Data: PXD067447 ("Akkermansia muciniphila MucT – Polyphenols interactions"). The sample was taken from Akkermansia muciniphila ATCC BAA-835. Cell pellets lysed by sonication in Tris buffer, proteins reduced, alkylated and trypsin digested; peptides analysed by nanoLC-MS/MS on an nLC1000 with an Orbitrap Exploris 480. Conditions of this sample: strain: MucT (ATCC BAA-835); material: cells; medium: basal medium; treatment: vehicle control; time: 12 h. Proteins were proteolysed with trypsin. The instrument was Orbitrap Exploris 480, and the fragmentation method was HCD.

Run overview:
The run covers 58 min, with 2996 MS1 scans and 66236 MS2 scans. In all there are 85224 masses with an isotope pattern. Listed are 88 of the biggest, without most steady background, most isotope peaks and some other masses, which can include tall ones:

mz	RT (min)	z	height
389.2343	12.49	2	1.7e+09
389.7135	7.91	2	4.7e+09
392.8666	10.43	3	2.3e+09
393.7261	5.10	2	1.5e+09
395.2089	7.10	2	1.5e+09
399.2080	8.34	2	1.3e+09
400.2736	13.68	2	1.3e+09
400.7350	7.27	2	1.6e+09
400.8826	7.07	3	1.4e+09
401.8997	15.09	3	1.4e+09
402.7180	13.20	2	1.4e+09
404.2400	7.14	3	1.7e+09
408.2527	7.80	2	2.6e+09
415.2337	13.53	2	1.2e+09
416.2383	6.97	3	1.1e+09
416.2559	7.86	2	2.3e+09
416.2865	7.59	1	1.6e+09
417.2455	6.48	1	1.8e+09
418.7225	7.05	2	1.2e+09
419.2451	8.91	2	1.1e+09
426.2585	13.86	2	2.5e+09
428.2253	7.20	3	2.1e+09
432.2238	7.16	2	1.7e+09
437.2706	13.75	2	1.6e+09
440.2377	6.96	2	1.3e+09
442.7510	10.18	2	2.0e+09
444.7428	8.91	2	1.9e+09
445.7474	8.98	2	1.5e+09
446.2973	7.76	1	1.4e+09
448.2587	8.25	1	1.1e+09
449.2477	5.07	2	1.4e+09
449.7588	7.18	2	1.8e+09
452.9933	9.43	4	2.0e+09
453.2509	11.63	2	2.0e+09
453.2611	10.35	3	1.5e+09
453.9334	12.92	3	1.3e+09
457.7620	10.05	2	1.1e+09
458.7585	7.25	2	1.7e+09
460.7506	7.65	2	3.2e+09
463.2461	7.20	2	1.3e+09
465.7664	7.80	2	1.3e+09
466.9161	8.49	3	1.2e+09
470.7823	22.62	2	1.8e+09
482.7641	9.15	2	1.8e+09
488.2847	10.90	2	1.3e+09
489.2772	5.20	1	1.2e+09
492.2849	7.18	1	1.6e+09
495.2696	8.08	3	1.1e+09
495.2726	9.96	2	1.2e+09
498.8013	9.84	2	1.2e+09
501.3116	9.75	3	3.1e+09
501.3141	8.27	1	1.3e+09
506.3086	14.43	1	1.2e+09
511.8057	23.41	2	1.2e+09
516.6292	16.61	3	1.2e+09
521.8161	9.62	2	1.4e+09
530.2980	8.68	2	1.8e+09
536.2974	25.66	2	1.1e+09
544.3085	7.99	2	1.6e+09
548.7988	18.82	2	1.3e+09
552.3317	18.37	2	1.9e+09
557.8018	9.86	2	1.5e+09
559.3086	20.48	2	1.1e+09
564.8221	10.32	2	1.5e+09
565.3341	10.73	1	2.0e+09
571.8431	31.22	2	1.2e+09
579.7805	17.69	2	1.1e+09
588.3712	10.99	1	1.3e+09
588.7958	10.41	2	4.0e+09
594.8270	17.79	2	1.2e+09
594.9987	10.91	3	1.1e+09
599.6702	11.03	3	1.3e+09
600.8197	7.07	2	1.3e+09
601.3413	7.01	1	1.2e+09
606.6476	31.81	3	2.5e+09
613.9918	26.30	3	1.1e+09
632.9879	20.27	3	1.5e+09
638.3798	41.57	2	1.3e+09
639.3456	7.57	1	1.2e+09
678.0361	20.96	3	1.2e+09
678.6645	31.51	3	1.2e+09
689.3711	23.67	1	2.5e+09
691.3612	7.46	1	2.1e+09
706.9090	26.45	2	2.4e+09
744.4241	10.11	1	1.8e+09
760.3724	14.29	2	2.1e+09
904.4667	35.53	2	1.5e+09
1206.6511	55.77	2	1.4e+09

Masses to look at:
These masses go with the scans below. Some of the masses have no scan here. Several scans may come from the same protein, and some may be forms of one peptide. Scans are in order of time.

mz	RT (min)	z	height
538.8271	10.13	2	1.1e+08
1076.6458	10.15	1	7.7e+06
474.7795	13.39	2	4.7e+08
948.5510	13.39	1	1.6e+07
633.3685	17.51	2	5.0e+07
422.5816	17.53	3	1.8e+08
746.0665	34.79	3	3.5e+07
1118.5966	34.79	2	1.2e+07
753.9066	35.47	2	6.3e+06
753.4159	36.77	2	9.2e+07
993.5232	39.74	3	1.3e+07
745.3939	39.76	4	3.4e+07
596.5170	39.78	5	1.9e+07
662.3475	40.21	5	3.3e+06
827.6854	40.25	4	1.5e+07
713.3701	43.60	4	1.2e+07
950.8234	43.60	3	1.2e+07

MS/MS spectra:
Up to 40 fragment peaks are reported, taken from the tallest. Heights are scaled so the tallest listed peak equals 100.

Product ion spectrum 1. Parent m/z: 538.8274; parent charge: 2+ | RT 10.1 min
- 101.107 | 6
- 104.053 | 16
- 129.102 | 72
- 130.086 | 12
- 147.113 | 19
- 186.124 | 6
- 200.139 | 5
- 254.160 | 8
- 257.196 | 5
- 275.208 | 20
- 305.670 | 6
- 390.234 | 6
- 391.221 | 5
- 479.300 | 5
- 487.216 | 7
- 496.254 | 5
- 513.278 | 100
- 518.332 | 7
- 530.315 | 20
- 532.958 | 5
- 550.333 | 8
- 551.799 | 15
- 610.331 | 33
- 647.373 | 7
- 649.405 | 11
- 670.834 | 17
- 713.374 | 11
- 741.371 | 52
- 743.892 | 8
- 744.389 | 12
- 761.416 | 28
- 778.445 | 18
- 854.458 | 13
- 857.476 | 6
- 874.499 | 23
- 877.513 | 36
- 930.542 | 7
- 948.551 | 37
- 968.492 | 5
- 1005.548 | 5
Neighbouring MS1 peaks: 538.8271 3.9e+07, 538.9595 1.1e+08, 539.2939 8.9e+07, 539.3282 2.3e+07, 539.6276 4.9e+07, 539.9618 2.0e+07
Candidates:
  KAVEVAFGKK, 0.99
Source protein: Large ribosomal subunit protein uL23 (rplW, B2UMT8)
Annotated peaks:
m/z 101.107: a1+
m/z 129.102: y1-H2O+
m/z 130.086: y1-NH3+
m/z 147.113: y1+
m/z 200.139: b2+
m/z 257.196: y2-H2O+
m/z 275.208: y2+
m/z 479.300: y4+
m/z 530.315: prec-NH3++
m/z 550.333: y5+
m/z 649.405: y6+
m/z 761.416: y7-NH3+
m/z 778.445: y7+
m/z 877.513: y8+
m/z 930.542: b9+
m/z 948.551: y9+
Probably co-isolated: RLQDPMLNEKDKK (3+), giving y3+ 390.234, b4+ 513.278, y4+ 518.332, b5+ 610.331, y5+ 647.373, b6+ 741.371, b7+ 854.458, y7+ 874.499, b8+ 968.492

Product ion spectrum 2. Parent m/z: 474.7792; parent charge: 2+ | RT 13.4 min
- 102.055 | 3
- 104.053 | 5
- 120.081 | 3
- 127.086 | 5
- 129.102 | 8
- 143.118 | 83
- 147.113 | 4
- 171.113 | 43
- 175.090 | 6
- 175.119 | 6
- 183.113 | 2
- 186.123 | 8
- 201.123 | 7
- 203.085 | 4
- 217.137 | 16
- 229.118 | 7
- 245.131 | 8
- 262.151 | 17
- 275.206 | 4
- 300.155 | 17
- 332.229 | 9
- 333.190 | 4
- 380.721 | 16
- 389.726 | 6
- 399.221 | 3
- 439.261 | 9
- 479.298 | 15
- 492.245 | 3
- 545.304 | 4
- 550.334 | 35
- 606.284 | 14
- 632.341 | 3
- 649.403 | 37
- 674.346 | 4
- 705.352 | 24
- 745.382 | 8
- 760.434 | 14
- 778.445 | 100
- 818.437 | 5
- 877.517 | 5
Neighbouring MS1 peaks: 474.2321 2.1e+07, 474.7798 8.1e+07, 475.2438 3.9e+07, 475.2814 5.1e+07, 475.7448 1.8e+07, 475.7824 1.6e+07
Against scan 1, this peptide measures about 128.10 Da lighter. Recurring here: that scan's y1+, y2+, y4+, y5+, y6+, y7+ and y8+.
Candidates:
  AVEVAFGKK, 0.99
Source protein: Large ribosomal subunit protein uL23 (rplW, B2UMT8)
Annotated peaks:
m/z 102.055: immonium E
m/z 120.081: immonium F
m/z 129.102: y1-H2O+
m/z 143.118: a2+
m/z 147.113: y1+
m/z 171.113: b2+
m/z 186.123: int. GK
m/z 201.123: int. VE-CO
m/z 229.118: int. VE
m/z 275.206: y2+
m/z 300.155: b3+
m/z 332.229: y3+
m/z 333.190: int. FGK
m/z 380.721: y7-H2O++
m/z 389.726: y7++
m/z 399.221: b4+
m/z 439.261: y8++
m/z 479.298: y4+
m/z 550.334: y5+
m/z 649.403: y6+
m/z 674.346: b7+
m/z 760.434: y7-H2O+
m/z 778.445: y7+
m/z 877.517: y8+

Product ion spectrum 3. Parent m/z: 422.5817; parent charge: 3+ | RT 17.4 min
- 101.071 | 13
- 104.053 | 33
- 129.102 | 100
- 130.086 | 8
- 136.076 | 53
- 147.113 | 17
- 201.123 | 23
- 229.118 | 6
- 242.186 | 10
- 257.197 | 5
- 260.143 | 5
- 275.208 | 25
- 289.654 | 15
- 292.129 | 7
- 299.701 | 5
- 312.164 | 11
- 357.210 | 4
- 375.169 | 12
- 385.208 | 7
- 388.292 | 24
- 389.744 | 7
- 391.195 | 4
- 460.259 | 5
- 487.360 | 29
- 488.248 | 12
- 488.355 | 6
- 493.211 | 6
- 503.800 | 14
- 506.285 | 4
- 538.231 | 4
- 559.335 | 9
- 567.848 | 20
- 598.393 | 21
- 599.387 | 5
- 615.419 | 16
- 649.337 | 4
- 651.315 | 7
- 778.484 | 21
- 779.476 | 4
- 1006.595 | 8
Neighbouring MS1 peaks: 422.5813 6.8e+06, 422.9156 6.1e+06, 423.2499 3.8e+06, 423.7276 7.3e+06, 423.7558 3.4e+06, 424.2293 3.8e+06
Candidates:
  MKDIYQVIKK, 0.99
Source protein: Large ribosomal subunit protein uL23 (rplW, B2UMT8)
Annotated peaks:
m/z 101.071: immonium Q
m/z 104.053: immonium M
m/z 129.102: y1-H2O+
m/z 130.086: y1-NH3+
m/z 136.076: immonium Y
m/z 147.113: y1+
m/z 201.123: int. DI-CO
m/z 229.118: int. DI
m/z 242.186: int. IK
m/z 257.197: y2-H2O+
m/z 260.143: b2+
m/z 275.208: y2+
m/z 292.129: int. YQ
m/z 299.701: y5-NH3++
m/z 357.210: int. KDI
m/z 375.169: b3+
m/z 388.292: y3+
m/z 389.744: y6++
m/z 391.195: int. YQV
m/z 487.360: y4+
m/z 503.800: y8++
m/z 559.335: y9-NH3++
m/z 567.848: y9++
m/z 598.393: y5-NH3+
m/z 615.419: y5+
m/z 651.315: b5+
m/z 778.484: y6+
m/z 1006.595: y8+

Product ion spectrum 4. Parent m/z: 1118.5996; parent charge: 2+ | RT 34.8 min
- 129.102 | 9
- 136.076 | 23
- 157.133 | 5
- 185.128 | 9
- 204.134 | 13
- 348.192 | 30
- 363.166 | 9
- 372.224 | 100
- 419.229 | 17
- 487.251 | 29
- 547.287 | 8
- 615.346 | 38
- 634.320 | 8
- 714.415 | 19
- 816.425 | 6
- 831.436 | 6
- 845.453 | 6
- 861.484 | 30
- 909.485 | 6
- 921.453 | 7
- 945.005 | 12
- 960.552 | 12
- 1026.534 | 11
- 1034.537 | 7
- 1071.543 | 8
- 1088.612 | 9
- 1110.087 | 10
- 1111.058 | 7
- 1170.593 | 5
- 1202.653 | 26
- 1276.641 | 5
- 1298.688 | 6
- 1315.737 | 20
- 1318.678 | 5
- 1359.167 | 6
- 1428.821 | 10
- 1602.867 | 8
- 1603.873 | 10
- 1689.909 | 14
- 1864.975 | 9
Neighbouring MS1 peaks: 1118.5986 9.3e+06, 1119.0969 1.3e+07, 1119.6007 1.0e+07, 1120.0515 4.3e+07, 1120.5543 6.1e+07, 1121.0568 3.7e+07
Candidates:
  ALYAQSC(+71.04)LLNQVFVKDPAGK, 0.90
Source protein: Elongation factor Ts (tsf, B2UPX5)
Annotated peaks:
m/z 129.102: y1-H2O+
m/z 136.076: immonium Y
m/z 157.133: a2+
m/z 185.128: b2+
m/z 204.134: y2+
m/z 348.192: b3+
m/z 363.166: int. YAQ
m/z 372.224: y4+
m/z 419.229: b4+
m/z 487.251: y5+
m/z 547.287: b5+
m/z 615.346: y6+
m/z 634.320: b6+
m/z 714.415: y7+
m/z 845.453: y15++
m/z 861.484: y8+
m/z 909.485: y16++
m/z 921.453: b8+
m/z 945.005: y17++
m/z 960.552: y9+
m/z 1026.534: y18++
m/z 1034.537: b9+
m/z 1088.612: y10+
m/z 1110.087: prec-NH3++
m/z 1202.653: y11+
m/z 1276.641: b11+
m/z 1315.737: y12+
m/z 1428.821: y13+
m/z 1602.867: y14+
m/z 1603.873: y14+ iso1
m/z 1689.909: y15+
m/z 1864.975: b16+

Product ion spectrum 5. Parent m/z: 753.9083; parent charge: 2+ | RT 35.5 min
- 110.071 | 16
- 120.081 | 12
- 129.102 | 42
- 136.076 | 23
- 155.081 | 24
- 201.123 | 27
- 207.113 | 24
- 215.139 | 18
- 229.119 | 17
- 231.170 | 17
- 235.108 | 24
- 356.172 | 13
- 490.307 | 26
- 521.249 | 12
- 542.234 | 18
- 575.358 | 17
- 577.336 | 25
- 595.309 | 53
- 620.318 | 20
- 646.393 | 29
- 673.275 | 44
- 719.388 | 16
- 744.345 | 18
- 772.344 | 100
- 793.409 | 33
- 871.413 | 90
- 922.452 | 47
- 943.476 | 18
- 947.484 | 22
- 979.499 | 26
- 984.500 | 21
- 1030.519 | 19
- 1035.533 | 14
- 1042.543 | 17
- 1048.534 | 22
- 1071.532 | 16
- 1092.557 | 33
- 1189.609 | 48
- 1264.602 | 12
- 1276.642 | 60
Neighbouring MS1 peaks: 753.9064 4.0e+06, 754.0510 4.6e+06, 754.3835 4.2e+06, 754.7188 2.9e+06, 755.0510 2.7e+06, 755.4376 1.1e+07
Candidates:
  AYVKLAN(+0.98)GETLDLV, 0.85
Source protein: Large ribosomal subunit protein uL23 (rplW, B2UMT8)
Annotated peaks:
m/z 136.076: immonium Y
m/z 207.113: a2+
m/z 231.170: y2+
m/z 235.108: b2+
m/z 575.358: b5+
m/z 646.393: b6+
m/z 947.484: b9+
m/z 1030.519: b10-H2O+
m/z 1048.534: b10+
m/z 1276.642: b12+

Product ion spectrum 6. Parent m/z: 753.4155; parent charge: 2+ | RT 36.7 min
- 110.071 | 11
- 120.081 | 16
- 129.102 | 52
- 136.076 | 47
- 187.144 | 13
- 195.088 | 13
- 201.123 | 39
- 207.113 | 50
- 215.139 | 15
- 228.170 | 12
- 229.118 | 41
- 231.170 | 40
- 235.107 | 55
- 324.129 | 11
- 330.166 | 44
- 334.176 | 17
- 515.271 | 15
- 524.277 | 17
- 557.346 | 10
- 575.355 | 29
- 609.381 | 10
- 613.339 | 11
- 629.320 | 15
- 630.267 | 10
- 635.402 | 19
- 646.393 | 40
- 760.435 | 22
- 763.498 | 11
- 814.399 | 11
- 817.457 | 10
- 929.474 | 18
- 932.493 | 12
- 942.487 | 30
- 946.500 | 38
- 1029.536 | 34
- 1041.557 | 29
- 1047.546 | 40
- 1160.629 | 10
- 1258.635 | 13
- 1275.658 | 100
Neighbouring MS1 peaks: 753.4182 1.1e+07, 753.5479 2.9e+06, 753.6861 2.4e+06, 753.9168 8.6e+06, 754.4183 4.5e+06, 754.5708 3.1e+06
Against scan 5, the neutral mass is about 0.99 Da lighter. Shared peaks include scan 5's b2+, b5+, b6+ and y2+. Shifted by that mass: that scan's b9+ to 946.500, b10+ to 1047.546, b12+ to 1275.658.
Candidates:
  AYVKLANGETLDLV, 0.99
Source protein: Large ribosomal subunit protein uL23 (rplW, B2UMT8)
Annotated peaks:
m/z 136.076: immonium Y
m/z 187.144: int. TL-CO
m/z 201.123: int. LD-CO
m/z 207.113: a2+
m/z 215.139: int. TL
m/z 228.170: int. VK
m/z 229.118: int. LD
m/z 231.170: y2+
m/z 235.107: b2+
m/z 330.166: int. TLD
m/z 334.176: b3+
m/z 515.271: b10-H2O++
m/z 524.277: b10++
m/z 557.346: b5-H2O+
m/z 575.355: b5+
m/z 646.393: b6+
m/z 760.435: b7+
m/z 817.457: b8+
m/z 929.474: b9-NH3+
m/z 946.500: b9+
m/z 1029.536: b10-H2O+
m/z 1047.546: b10+
m/z 1160.629: b11+
m/z 1258.635: b12-NH3+
m/z 1275.658: b12+

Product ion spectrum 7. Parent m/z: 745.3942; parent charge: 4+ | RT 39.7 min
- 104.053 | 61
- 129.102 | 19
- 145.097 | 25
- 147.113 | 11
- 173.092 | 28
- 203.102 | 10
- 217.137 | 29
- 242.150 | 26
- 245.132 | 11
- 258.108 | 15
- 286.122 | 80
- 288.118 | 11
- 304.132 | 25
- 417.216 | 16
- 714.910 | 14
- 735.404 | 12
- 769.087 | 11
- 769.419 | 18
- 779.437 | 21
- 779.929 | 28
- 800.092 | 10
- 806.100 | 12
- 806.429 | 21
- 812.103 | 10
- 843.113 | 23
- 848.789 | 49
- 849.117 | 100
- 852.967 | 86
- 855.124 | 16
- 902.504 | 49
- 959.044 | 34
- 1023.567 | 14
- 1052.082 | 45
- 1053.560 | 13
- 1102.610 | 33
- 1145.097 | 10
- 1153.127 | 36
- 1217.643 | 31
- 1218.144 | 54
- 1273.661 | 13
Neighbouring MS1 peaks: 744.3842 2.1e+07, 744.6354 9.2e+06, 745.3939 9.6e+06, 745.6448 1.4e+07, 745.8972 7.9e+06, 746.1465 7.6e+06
Candidates:
  ATMLQETTGELVFEVDRDANKIEIKK, 0.99
Source protein: Large ribosomal subunit protein uL23 (rplW, B2UMT8)
Annotated peaks:
m/z 104.053: immonium M
m/z 129.102: y1-H2O+
m/z 145.097: a2+
m/z 147.113: y1+
m/z 173.092: b2+
m/z 203.102: int. TT
m/z 217.137: int. ML-CO
m/z 242.150: int. LQ
m/z 245.132: int. ML
m/z 258.108: int. QE
m/z 286.122: b3-H2O+
m/z 288.118: int. TGE
m/z 304.132: b3+
m/z 417.216: b4+
m/z 714.910: y12++
m/z 735.404: y19+++
m/z 769.087: y20+++
m/z 769.419: y20+++ iso1
m/z 779.437: y13++
m/z 812.103: y21+++
m/z 852.967: y14++
m/z 902.504: y15++
m/z 959.044: y16++
m/z 1023.567: y17++
m/z 1052.082: y18++
m/z 1102.610: y19++
m/z 1153.127: y20++
m/z 1217.643: y21++
m/z 1218.144: y21++ iso1

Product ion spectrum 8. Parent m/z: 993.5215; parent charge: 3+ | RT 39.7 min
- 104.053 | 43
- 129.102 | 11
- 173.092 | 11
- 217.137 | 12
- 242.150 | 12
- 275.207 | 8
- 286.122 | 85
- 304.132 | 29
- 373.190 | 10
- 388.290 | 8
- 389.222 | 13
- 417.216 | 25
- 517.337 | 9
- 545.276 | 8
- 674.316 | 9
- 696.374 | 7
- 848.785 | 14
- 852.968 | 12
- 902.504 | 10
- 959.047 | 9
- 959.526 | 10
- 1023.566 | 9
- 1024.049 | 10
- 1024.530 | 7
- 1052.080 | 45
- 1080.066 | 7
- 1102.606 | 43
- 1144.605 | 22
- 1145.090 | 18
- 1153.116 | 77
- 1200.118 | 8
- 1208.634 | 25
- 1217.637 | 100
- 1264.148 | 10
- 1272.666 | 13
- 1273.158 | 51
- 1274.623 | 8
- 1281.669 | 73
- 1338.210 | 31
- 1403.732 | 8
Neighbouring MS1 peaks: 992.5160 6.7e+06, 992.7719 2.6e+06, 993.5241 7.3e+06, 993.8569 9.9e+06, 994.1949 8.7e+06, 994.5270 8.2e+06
The same neutral mass as scan 7, in a different charge state and at about the same time. The peaks in common include scan 7's y14++, y15++, y16++, y17++, y18++, y19++, y20++ and y21++.
Candidates:
  ATMLQETTGELVFEVDRDANKIEIKK, 0.99
Source protein: Large ribosomal subunit protein uL23 (rplW, B2UMT8)
Annotated peaks:
m/z 104.053: immonium M
m/z 129.102: y1-H2O+
m/z 173.092: b2+
m/z 242.150: int. LQ
m/z 275.207: y2+
m/z 286.122: b3-H2O+
m/z 304.132: b3+
m/z 373.190: int. MLQ
m/z 388.290: y3+
m/z 389.222: a4+
m/z 417.216: b4+
m/z 517.337: y4+
m/z 545.276: b5+
m/z 674.316: b6+
m/z 852.968: y14++
m/z 902.504: y15++
m/z 959.047: y16++
m/z 1023.566: y17++
m/z 1052.080: y18++
m/z 1102.606: y19++
m/z 1144.605: y20-NH3++
m/z 1153.116: y20++
m/z 1208.634: y21-H2O++
m/z 1217.637: y21++
m/z 1272.666: y22-H2O++
m/z 1273.158: y22-NH3++
m/z 1274.623: b12+
m/z 1281.669: y22++
m/z 1338.210: y23++
m/z 1403.732: y24++

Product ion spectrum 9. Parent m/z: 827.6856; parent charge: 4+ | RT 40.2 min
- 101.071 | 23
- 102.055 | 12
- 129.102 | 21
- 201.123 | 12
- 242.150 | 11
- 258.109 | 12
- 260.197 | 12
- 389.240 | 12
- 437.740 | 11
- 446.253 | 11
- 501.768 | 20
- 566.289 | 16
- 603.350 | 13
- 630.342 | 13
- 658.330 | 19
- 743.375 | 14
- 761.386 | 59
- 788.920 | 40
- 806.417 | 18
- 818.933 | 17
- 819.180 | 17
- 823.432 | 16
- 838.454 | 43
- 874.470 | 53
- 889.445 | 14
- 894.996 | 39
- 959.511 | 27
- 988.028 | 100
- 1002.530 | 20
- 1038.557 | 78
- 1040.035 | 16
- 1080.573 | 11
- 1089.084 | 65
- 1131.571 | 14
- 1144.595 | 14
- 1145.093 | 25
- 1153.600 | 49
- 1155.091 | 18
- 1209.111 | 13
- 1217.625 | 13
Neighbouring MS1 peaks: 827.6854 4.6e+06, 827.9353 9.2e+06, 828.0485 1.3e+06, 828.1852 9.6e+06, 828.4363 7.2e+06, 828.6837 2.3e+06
Candidates:
  ISEKATMLQETTGELVFEVDRDANKIEIK, 0.99
Source protein: Large ribosomal subunit protein uL23 (rplW, B2UMT8)
Annotated peaks:
m/z 101.071: immonium Q
m/z 102.055: immonium E
m/z 129.102: y1-H2O+
m/z 201.123: b2+
m/z 242.150: int. LQ
m/z 258.109: int. QE
m/z 260.197: y2+
m/z 389.240: y3+
m/z 437.740: b8++
m/z 501.768: b9++
m/z 566.289: b10++
m/z 630.342: b6+
m/z 658.330: b12-H2O++
m/z 743.375: b7-H2O+
m/z 761.386: b7+
m/z 788.920: y13++
m/z 823.432: prec-NH3++++
m/z 838.454: y14++
m/z 874.470: b8+
m/z 894.996: y15++
m/z 959.511: y16++
m/z 988.028: y17++
m/z 1002.530: b9+
m/z 1038.557: y18++
m/z 1080.573: y19-NH3++
m/z 1089.084: y19++
m/z 1131.571: b10+
m/z 1144.595: y20-H2O++
m/z 1145.093: y20-NH3++
m/z 1153.600: y20++
m/z 1209.111: y21-NH3++
m/z 1217.625: y21++

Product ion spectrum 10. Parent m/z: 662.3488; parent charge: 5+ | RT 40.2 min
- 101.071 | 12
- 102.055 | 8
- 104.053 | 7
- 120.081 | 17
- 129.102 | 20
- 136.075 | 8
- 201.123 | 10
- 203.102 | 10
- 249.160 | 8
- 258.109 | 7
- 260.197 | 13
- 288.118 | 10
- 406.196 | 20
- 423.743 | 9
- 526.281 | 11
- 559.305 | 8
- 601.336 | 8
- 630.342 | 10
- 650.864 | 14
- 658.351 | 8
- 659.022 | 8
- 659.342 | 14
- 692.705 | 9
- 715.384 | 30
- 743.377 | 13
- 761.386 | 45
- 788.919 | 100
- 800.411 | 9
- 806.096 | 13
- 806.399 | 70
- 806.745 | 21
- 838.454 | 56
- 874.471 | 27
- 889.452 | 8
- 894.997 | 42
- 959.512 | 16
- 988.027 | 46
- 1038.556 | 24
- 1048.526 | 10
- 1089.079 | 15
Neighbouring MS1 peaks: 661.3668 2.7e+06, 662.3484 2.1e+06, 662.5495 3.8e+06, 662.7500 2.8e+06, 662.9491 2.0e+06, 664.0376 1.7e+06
Same neutral mass as scan 9, in a different charge state and at about the same time. Shared peaks include scan 9's y2+, y13++, y14++, y15++, y16++, y17++, y18++ and y19++.
Candidates:
  ISEKATMLQETTGELVFEVDRDANKIEIK, 0.99
Source protein: Large ribosomal subunit protein uL23 (rplW, B2UMT8)
Annotated peaks:
m/z 101.071: immonium Q
m/z 102.055: immonium E
m/z 104.053: immonium M
m/z 120.081: immonium F
m/z 129.102: y1-H2O+
m/z 201.123: b2+
m/z 203.102: int. TT
m/z 258.109: int. QE
m/z 260.197: y2+
m/z 288.118: int. TGE
m/z 526.281: y13+++
m/z 559.305: y14+++
m/z 601.336: y10++
m/z 630.342: b6+
m/z 650.864: y11++
m/z 659.022: y17+++
m/z 692.705: y18+++
m/z 715.384: y12++
m/z 743.377: b7-H2O+
m/z 761.386: b7+
m/z 788.919: y13++
m/z 838.454: y14++
m/z 874.471: b8+
m/z 894.997: y15++
m/z 959.512: y16++
m/z 988.027: y17++
m/z 1038.556: y18++
m/z 1089.079: y19++

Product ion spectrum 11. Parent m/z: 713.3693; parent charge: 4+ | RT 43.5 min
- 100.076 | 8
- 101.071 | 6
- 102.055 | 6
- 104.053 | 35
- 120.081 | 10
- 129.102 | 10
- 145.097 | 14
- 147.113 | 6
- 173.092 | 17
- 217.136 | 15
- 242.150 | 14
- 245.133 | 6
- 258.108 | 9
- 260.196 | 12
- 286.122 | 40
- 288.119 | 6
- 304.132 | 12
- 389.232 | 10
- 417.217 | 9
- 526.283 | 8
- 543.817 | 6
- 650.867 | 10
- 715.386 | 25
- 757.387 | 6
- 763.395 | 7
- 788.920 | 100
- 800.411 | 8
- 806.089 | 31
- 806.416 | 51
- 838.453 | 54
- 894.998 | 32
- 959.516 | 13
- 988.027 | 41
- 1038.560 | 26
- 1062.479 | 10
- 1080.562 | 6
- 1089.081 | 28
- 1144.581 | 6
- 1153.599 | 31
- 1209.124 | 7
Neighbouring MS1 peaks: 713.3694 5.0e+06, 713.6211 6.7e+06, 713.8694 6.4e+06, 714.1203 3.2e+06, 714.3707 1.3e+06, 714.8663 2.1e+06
Relative to scan 8, the neutral mass is about 128.09 Da lighter. Recurring here: that scan's b2+, b3+ and b4+. Moved by the same mass, divided by the ion's charge: scan 8's y2+ to 147.113 (y1+ here), y3+ to 260.196 (y2+ here), y14++ to 788.920 (y13++ here), y15++ to 838.453 (y14++ here), y16++ to 894.998 (y15++ here).
Candidates:
  ATMLQETTGELVFEVDRDANKIEIK, 0.99
Source protein: Large ribosomal subunit protein uL23 (rplW, B2UMT8)
Annotated peaks:
m/z 101.071: immonium Q
m/z 102.055: immonium E
m/z 104.053: immonium M
m/z 120.081: immonium F
m/z 129.102: y1-H2O+
m/z 145.097: a2+
m/z 147.113: y1+
m/z 173.092: b2+
m/z 217.136: int. ML-CO
m/z 242.150: int. LQ
m/z 245.133: int. ML
m/z 258.108: int. QE
m/z 260.196: y2+
m/z 286.122: b3-H2O+
m/z 288.119: int. TGE
m/z 304.132: b3+
m/z 417.217: b4+
m/z 526.283: y13+++
m/z 543.817: y9++
m/z 650.867: y11++
m/z 715.386: y12++
m/z 788.920: y13++
m/z 838.453: y14++
m/z 894.998: y15++
m/z 959.516: y16++
m/z 988.027: y17++
m/z 1038.560: y18++
m/z 1062.479: b10+
m/z 1080.562: y19-NH3++
m/z 1089.081: y19++
m/z 1144.581: y20-H2O++
m/z 1153.599: y20++
m/z 1209.124: y21-NH3++

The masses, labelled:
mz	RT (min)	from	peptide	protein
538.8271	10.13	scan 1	KAVEVAFGKK	rplW
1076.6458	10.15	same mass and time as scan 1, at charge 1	KAVEVAFGKK	rplW
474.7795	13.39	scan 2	AVEVAFGKK	rplW
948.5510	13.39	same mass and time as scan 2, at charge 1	AVEVAFGKK	rplW
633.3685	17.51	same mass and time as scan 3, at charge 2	MKDIYQVIKK	rplW
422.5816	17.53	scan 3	MKDIYQVIKK	rplW
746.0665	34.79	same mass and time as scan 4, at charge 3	ALYAQSC(+71.04)LLNQVFVKDPAGK	tsf
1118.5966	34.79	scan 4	ALYAQSC(+71.04)LLNQVFVKDPAGK	tsf
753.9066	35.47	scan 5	AYVKLAN(+0.98)GETLDLV	rplW
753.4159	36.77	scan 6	AYVKLANGETLDLV	rplW
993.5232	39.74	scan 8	ATMLQETTGELVFEVDRDANKIEIKK	rplW
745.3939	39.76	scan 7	ATMLQETTGELVFEVDRDANKIEIKK	rplW
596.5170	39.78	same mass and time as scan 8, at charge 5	ATMLQETTGELVFEVDRDANKIEIKK	rplW
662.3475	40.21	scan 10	ISEKATMLQETTGELVFEVDRDANKIEIK	rplW
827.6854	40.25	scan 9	ISEKATMLQETTGELVFEVDRDANKIEIK	rplW
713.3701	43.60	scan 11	ATMLQETTGELVFEVDRDANKIEIK	rplW
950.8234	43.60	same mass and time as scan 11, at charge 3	ATMLQETTGELVFEVDRDANKIEIK	rplW

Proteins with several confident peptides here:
- Scans 1, 2, 3, 5, 6, 7, 8, 9, 10 and 11: 7 peptides of Large ribosomal subunit protein uL23 (rplW, B2UMT8). These scans cover residues 1-10, 13-51 and 81-94 of its 94 residues.